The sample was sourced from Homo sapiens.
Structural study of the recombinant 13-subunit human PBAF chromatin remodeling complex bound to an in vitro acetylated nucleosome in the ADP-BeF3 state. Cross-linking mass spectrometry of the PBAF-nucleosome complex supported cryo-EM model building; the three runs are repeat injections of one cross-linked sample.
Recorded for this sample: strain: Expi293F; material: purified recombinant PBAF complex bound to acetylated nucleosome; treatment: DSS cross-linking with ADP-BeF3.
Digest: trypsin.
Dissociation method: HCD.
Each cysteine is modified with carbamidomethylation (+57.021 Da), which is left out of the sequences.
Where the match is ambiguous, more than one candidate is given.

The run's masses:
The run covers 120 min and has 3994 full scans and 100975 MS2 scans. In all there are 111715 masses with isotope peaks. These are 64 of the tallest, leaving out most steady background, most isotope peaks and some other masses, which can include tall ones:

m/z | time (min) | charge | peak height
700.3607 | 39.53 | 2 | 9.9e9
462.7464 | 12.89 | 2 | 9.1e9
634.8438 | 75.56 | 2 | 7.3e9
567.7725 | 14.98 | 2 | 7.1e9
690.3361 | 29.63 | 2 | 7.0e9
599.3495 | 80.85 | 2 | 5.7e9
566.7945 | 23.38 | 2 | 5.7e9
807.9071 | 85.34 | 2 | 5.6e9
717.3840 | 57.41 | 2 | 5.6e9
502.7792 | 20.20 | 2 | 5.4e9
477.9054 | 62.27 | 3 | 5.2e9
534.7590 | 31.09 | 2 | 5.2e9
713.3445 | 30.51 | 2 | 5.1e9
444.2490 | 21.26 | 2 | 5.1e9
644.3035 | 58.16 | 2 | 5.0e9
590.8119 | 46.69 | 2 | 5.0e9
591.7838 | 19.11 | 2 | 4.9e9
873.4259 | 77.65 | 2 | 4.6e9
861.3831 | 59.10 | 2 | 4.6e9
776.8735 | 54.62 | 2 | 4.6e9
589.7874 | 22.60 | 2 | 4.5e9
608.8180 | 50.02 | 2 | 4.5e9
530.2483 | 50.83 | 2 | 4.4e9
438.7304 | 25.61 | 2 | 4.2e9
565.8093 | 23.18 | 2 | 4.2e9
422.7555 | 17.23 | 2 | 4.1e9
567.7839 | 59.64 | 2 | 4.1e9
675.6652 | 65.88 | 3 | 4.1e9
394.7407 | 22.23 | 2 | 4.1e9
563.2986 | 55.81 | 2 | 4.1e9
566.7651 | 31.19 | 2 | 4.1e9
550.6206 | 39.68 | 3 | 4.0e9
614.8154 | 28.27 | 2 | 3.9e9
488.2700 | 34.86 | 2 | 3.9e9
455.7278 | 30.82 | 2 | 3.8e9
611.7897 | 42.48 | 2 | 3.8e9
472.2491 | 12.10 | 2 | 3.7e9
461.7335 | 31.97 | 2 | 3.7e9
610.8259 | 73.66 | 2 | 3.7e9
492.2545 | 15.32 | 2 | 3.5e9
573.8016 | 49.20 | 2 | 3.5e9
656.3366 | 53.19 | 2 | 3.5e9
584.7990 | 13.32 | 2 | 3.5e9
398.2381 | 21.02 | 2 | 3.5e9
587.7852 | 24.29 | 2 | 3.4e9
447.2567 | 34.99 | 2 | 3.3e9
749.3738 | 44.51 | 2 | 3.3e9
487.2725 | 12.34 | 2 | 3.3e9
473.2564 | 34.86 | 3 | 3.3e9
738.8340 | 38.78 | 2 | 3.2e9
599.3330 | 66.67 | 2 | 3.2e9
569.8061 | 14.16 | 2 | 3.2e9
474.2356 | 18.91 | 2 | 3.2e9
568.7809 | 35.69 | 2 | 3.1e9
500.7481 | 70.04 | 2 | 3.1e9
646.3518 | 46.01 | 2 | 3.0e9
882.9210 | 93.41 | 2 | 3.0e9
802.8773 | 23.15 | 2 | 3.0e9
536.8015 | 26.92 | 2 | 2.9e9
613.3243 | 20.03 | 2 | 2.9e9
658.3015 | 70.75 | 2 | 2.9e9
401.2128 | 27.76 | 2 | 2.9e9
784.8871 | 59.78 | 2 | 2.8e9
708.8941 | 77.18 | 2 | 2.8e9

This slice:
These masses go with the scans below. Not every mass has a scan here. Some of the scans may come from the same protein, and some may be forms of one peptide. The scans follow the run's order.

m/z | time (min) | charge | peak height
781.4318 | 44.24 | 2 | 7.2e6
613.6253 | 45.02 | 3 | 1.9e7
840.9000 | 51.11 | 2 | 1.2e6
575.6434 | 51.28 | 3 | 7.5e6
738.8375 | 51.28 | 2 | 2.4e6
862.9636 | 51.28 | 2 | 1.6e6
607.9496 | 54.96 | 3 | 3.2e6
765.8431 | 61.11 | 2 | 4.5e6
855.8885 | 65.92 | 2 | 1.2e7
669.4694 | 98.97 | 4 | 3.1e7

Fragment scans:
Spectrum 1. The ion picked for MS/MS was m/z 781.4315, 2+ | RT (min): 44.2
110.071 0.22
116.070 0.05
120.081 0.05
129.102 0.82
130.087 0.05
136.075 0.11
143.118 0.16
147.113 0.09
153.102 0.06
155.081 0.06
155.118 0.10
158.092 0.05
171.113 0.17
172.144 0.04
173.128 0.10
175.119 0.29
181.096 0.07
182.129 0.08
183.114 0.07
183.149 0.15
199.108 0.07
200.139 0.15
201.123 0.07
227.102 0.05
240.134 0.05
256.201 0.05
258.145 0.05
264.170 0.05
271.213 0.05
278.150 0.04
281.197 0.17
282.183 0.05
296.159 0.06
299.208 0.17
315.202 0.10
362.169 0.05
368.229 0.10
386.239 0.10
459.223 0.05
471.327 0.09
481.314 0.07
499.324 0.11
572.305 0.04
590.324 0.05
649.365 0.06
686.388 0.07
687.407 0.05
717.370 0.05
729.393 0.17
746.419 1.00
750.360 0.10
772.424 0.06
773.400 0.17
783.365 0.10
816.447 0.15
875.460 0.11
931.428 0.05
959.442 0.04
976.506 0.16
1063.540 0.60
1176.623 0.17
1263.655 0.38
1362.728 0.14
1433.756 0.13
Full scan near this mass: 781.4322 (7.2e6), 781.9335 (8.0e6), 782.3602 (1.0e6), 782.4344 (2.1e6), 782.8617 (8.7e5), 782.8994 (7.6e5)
Shortlist:
1. KAVSISTEPPTYLR (99%)
Matched peaks: 136.08 (immonium Y), 143.12 (int AV-CO), 158.09 (y1-NH3), 171.11 (int AV), 172.14 (a2), 173.13 (int SI-CO), 175.12 (y1), 181.10 (int PT-H2O), 182.13 (b2-H2O), 183.11 (b2-NH3), 199.11 (int PT), 200.14 (b2), 201.12 (int SI), 227.10 (int EP), 240.13 (int AVS-H2O), 258.15 (int AVS), 271.21 (a3), 278.15 (int PPT-H2O), 281.20 (b3-H2O), 282.18 (b3-NH3), 296.16 (int PPT), 299.21 (b3), 362.17 (int PTY), 368.23 (b4-H2O), 386.24 (b4), 459.22 (int PPTY), 471.33 (a5), 481.31 (b5-H2O), 499.32 (b5), 572.31 (int PPTYL), 649.37 (y5), 687.41 (b7), 729.39 (y6-NH3), 746.42 (y6), 772.42 (p-H2O²⁺), 816.45 (b8), 875.46 (y7), 976.51 (y8), 1063.54 (y9), 1176.62 (y10), 1263.66 (y11), 1362.73 (y12), 1433.76 (y13)

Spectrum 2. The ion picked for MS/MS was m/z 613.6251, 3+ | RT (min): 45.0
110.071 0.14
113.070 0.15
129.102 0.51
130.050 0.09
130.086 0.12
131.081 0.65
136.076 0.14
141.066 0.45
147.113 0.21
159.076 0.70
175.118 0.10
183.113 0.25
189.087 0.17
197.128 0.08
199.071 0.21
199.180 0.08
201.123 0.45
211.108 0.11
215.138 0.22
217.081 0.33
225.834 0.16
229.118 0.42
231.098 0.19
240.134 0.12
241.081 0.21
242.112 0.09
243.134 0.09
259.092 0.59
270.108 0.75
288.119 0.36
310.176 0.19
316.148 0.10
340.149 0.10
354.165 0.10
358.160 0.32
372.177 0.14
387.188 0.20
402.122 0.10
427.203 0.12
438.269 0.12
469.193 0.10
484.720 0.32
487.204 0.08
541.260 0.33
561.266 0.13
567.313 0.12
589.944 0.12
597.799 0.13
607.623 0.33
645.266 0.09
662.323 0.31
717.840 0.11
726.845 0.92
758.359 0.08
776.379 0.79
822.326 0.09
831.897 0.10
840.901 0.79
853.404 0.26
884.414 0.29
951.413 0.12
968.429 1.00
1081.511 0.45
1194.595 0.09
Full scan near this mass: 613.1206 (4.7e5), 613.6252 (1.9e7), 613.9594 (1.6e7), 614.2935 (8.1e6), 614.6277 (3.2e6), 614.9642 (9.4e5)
Shortlist:
1. ASEVEEILDGNDEKYK (99%)
Matched peaks: 129.10 (y1-H2O), 130.09 (y1-NH3), 131.08 (a2), 136.08 (immonium Y), 141.07 (b2-H2O), 147.11 (y1), 159.08 (b2), 189.09 (int SE-CO), 199.07 (int SE-H2O), 201.12 (int EV-CO), 211.11 (int EV-H2O), 215.14 (int EI-CO), 217.08 (int SE), 229.12 (int EV), 231.10 (int EE-CO), 241.08 (int EE-H2O), 243.13 (int EI), 259.09 (int EE), 270.11 (b3-H2O), 288.12 (b3), 310.18 (y2), 316.15 (int SEV), 340.15 (int EVE-H2O), 354.17 (int EEI-H2O), 358.16 (int EVE), 372.18 (int EEI), 387.19 (b4), 402.12 (int DGND), 427.20 (y7²⁺), 438.27 (y3), 484.72 (y8²⁺), 487.20 (int EVEE), 541.26 (y9²⁺), 567.31 (y4), 589.94 (y15³⁺), 597.80 (y10²⁺), 607.62 (p-H2O³⁺), 645.27 (b6), 662.32 (y11²⁺), 717.84 (y12-H2O²⁺), 726.85 (y12²⁺), 758.36 (b7), 776.38 (y13²⁺), 831.90 (y14-H2O²⁺), 840.90 (y14²⁺), 853.40 (y7), 884.41 (y15²⁺), 951.41 (y8-NH3), 968.43 (y8), 1081.51 (y9), 1194.60 (y10)

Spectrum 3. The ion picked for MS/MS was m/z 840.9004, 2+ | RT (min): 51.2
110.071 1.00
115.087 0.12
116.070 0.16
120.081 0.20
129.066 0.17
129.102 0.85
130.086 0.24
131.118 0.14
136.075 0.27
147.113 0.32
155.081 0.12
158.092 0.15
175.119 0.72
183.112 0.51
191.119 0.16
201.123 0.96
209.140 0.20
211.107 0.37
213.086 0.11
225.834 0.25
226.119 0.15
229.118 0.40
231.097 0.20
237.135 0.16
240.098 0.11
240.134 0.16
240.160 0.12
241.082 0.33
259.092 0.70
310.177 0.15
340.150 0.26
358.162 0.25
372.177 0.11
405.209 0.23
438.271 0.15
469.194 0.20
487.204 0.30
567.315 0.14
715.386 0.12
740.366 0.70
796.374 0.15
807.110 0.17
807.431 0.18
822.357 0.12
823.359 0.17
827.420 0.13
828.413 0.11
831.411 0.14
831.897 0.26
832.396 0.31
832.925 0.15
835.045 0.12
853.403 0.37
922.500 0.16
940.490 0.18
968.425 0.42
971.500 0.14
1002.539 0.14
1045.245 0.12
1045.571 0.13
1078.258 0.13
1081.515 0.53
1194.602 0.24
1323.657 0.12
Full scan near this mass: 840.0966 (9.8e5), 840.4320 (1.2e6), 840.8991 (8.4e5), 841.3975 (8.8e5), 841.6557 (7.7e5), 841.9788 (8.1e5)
Compared with scan 2, this peptide measures about 158.07 Da lighter. Recurring here: that scan's y1, y2, y3, y4, y7, y8, y9 and y10. Moved by the same mass: scan 2's b4 to 229.12 (b2 here), b6 to 487.20 (b4 here).
Shortlist:
1. EVEEILDGNDEKYK (99%)
Matched peaks: 129.10 (y1-H2O), 130.09 (y1-NH3), 136.08 (immonium Y), 147.11 (y1), 201.12 (a2), 211.11 (b2-H2O), 229.12 (b2), 310.18 (y2), 340.15 (b3-H2O), 358.16 (b3), 372.18 (int EEI), 438.27 (y3), 469.19 (b4-H2O), 487.20 (b4), 567.32 (y4), 796.37 (y6), 828.41 (b7), 831.90 (p-H2O²⁺), 832.40 (p-NH3²⁺), 853.40 (y7), 968.43 (y8), 1081.52 (y9), 1194.60 (y10), 1323.66 (y11)

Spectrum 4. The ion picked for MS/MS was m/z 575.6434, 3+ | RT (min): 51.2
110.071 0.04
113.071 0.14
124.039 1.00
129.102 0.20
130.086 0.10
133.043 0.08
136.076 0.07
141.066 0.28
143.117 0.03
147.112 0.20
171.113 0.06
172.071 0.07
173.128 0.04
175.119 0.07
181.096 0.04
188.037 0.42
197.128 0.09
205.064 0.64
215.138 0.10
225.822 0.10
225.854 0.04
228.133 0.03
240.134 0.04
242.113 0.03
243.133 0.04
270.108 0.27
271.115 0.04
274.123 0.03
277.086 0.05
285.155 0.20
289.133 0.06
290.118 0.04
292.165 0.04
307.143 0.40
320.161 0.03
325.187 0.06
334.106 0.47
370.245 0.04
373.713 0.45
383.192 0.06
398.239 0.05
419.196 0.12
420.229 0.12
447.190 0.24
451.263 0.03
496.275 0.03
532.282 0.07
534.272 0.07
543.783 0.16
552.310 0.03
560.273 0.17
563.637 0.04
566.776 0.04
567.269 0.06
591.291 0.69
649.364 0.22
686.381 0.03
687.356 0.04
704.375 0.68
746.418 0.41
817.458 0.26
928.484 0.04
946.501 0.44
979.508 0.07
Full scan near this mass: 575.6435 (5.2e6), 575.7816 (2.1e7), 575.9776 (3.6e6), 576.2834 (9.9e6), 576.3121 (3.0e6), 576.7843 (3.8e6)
Compared with scan 1, this peptide measures about 163.06 Da heavier. Shared peaks include that scan's y1, y5 and y6. Moved by the same mass: scan 1's b8 to 979.51 (b9 here).
Shortlist:
1. YKAVSISTEPPTYLR (90%)
Matched peaks: 136.08 (immonium Y), 175.12 (y1), 292.17 (b2), 325.19 (y5²⁺), 373.71 (y6²⁺), 451.26 (y3), 552.31 (y4), 649.36 (y5), 746.42 (y6), 979.51 (b9)
Looks chimeric with: GM[+15.9949]EILGNLCK, 2+, precursor 575.78. Ions: 147.11 (y1), 205.06 (b2), 307.14 (y2), 334.11 (b3), 420.23 (y3), 447.19 (b4), 534.27 (y4), 560.27 (b5), 591.29 (y5), 704.38 (y6), 817.46 (y7), 946.50 (y8)

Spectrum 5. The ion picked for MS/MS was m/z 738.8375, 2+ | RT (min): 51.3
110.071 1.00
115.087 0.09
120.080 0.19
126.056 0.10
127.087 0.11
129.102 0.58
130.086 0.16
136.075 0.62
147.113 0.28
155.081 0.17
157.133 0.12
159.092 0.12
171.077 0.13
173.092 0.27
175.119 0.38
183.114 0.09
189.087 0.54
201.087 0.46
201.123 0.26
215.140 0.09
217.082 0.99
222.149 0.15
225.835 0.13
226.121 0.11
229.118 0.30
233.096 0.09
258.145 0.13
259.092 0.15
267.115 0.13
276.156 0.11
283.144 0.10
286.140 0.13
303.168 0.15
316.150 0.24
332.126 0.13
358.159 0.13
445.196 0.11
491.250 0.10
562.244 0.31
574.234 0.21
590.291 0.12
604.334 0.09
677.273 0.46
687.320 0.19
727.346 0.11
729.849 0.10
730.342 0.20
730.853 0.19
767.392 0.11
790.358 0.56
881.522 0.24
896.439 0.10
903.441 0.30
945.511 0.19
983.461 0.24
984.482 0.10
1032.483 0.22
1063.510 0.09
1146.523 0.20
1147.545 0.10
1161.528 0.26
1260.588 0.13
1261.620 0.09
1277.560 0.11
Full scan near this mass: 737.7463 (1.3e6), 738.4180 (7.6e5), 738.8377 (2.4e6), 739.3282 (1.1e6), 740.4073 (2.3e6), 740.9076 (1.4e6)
Shortlist:
1. SEVEEILDGNDEK (99%)
Matched peaks: 129.10 (y1-H2O), 130.09 (y1-NH3), 147.11 (y1), 189.09 (a2), 217.08 (b2), 258.15 (y2-H2O), 276.16 (y2), 286.14 (int LDG), 316.15 (b3), 358.16 (int EVE), 445.20 (b4), 562.24 (y5), 574.23 (b5), 677.27 (y6), 687.32 (b6), 790.36 (y7), 903.44 (y8), 1032.48 (y9), 1161.53 (y10), 1260.59 (y11)

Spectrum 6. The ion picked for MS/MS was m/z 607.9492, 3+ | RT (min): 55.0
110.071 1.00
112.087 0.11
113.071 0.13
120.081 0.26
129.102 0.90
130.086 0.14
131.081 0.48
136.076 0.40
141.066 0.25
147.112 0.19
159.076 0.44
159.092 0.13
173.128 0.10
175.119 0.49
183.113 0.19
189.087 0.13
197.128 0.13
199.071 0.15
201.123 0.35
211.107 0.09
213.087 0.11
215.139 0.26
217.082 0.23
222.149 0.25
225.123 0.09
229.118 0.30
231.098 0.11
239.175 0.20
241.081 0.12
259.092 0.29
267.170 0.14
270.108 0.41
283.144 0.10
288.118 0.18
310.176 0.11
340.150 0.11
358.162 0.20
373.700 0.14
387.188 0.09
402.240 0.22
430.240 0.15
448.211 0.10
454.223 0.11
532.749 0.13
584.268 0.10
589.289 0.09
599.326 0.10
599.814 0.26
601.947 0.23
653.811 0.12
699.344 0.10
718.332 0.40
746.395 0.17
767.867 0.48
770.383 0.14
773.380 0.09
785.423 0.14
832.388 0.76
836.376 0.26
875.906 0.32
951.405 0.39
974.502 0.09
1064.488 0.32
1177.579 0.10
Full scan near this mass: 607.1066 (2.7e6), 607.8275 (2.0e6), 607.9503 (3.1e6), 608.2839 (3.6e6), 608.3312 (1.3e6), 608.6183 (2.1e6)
Against scan 2, this peptide measures about 17.03 Da lighter. Recurring here: scan 2's b2, b3, b4, y1 and y2. Shifted by that mass, divided by the ion's charge: scan 2's y7 to 836.38, y8 to 951.41, y9 to 1064.49, y9²⁺ to 532.75, y10 to 1177.58.
Shortlist:
1. ASEVEEILDGN[-17.0265]DEKYK (70%)
Matched peaks: 129.10 (y1-H2O), 130.09 (y1-NH3), 131.08 (a2), 136.08 (immonium Y), 141.07 (b2-H2O), 147.11 (y1), 159.08 (b2), 189.09 (int SE-CO), 199.07 (int SE-H2O), 201.12 (int EV-CO), 211.11 (int EV-H2O), 217.08 (int SE), 229.12 (int EV), 231.10 (int EE-CO), 241.08 (int EE-H2O), 259.09 (int EE), 270.11 (b3-H2O), 288.12 (b3), 310.18 (y2), 340.15 (int EVE-H2O), 358.16 (int EVE), 387.19 (b4), 532.75 (y9²⁺), 584.27 (y15³⁺), 589.29 (y10²⁺), 601.95 (p-H2O³⁺), 653.81 (y11²⁺), 718.33 (y12²⁺), 767.87 (y13²⁺), 832.39 (y14²⁺), 836.38 (y7), 875.91 (y15²⁺), 951.41 (y8), 1064.49 (y9), 1177.58 (y10)

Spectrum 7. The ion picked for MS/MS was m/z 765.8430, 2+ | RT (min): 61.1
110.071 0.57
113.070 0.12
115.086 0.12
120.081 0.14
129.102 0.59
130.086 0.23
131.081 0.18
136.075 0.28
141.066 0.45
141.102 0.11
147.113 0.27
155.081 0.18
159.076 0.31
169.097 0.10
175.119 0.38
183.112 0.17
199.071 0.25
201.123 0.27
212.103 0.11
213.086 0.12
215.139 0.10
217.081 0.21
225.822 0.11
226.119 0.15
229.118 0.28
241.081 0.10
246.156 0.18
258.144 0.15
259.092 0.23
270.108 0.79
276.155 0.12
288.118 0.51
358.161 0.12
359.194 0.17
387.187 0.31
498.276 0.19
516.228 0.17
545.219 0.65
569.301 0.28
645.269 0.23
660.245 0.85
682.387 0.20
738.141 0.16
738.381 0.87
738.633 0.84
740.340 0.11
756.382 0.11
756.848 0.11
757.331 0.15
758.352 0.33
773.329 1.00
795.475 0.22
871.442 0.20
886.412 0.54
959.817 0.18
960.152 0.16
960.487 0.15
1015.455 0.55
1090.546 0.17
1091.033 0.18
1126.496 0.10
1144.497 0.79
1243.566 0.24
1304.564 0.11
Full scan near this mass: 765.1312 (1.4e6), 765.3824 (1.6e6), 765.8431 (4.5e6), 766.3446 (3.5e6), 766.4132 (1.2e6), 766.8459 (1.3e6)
Against scan 2, the neutral mass is about 308.18 Da lighter. The peaks in common include scan 2's b2, b3, b4, b6, b7 and y1. Moved by the same mass: that scan's y7 to 545.22 (y5 here), y8 to 660.25 (y6 here), y9 to 773.33 (y7 here), y10 to 886.41 (y8 here).
Shortlist:
1. ASEVEEILDGN[-17.0265]DEK (70%)
Matched peaks: 129.10 (y1-H2O), 130.09 (y1-NH3), 131.08 (a2), 141.07 (b2-H2O), 147.11 (y1), 159.08 (b2), 199.07 (int SE-H2O), 201.12 (int EV-CO), 217.08 (int SE), 229.12 (int EV), 241.08 (int EE-H2O), 258.14 (y2-H2O), 259.09 (int EE), 270.11 (b3-H2O), 276.16 (y2), 288.12 (b3), 358.16 (int EVE), 359.19 (a4), 387.19 (b4), 516.23 (b5), 545.22 (y5), 645.27 (b6), 660.25 (y6), 740.34 (b7-H2O), 757.33 (p-NH3²⁺), 758.35 (b7), 773.33 (y7), 871.44 (b8), 886.41 (y8), 1015.46 (y9), 1126.50 (y10-H2O), 1144.50 (y10), 1243.57 (y11)

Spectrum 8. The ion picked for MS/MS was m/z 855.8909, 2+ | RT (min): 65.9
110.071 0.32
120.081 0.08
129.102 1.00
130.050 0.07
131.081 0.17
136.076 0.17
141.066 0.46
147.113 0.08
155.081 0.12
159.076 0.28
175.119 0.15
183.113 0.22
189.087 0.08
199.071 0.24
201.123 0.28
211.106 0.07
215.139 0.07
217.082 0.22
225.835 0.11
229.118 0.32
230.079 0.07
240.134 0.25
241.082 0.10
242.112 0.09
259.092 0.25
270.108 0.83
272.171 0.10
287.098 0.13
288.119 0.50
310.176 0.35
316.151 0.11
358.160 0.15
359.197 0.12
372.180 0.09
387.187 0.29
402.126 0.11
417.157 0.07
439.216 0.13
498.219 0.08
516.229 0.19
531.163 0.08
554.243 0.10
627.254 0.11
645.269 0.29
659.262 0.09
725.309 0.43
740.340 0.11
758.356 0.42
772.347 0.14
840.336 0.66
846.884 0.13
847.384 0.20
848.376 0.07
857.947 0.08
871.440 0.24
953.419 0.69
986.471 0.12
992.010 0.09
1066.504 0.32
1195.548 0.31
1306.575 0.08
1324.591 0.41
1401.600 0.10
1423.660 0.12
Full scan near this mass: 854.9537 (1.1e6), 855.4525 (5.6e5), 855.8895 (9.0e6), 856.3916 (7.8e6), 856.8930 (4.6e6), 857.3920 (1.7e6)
Relative to scan 2, the neutral mass is about 128.09 Da lighter. The peaks in common include scan 2's b2, b3, b4, b6 and b7. Shifted by that mass: scan 2's y3 to 310.18 (y2 here), y4 to 439.22 (y3 here), y7 to 725.31 (y6 here), y8 to 840.34 (y7 here), y9 to 953.42 (y8 here).
Shortlist:
1. ASEVEEILDGNDEKY (90%)
Matched peaks: 131.08 (a2), 136.08 (immonium Y), 141.07 (b2-H2O), 159.08 (b2), 189.09 (int SE-CO), 199.07 (int SE-H2O), 201.12 (int EV-CO), 211.11 (int EV-H2O), 217.08 (int SE), 229.12 (int EV), 230.08 (int ND), 241.08 (int EE-H2O), 259.09 (int EE), 270.11 (b3-H2O), 287.10 (int DGN), 288.12 (b3), 310.18 (y2), 316.15 (int SEV), 358.16 (int EVE), 387.19 (b4), 402.13 (int DGND), 439.22 (y3), 498.22 (b5-H2O), 516.23 (b5), 554.24 (y4), 645.27 (b6), 725.31 (y6), 740.34 (b7-H2O), 758.36 (b7), 840.34 (y7), 846.88 (p-H2O²⁺), 847.38 (p-H2O²⁺+i), 871.44 (b8), 953.42 (y8), 986.47 (b9), 1066.50 (y9), 1195.55 (y10), 1306.58 (y11-H2O), 1324.59 (y11), 1401.60 (b13), 1423.66 (y12)

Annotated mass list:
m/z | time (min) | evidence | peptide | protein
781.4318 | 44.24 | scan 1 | KAVSISTEPPTYLR | SMARCB1
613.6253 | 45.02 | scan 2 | ASEVEEILDGNDEKYK | SMARCB1
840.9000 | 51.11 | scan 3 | EVEEILDGNDEKYK | SMARCB1
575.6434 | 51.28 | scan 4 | YKAVSISTEPPTYLR | SMARCB1
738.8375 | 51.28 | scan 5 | SEVEEILDGNDEK | SMARCB1
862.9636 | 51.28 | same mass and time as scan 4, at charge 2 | YKAVSISTEPPTYLR | SMARCB1
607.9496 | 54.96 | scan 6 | ASEVEEILDGN[-17.0265]DEKYK (uncertain) | SMARCB1, if the peptide is right
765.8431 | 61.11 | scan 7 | ASEVEEILDGN[-17.0265]DEK (uncertain) | SMARCB1, if the peptide is right
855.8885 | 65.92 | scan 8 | ASEVEEILDGNDEKY | SMARCB1
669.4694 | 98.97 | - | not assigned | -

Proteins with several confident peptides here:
- Scans 1, 2, 3, 4, 5 and 8: 6 peptides of SWI/SNF-related matrix-associated actin-dependent regulator of chromatin subfamily B member 1 (SMARCB1, Q12824). These scans cover residues 93-121 of its 385 residues. Scans 6 and 7 may belong here too.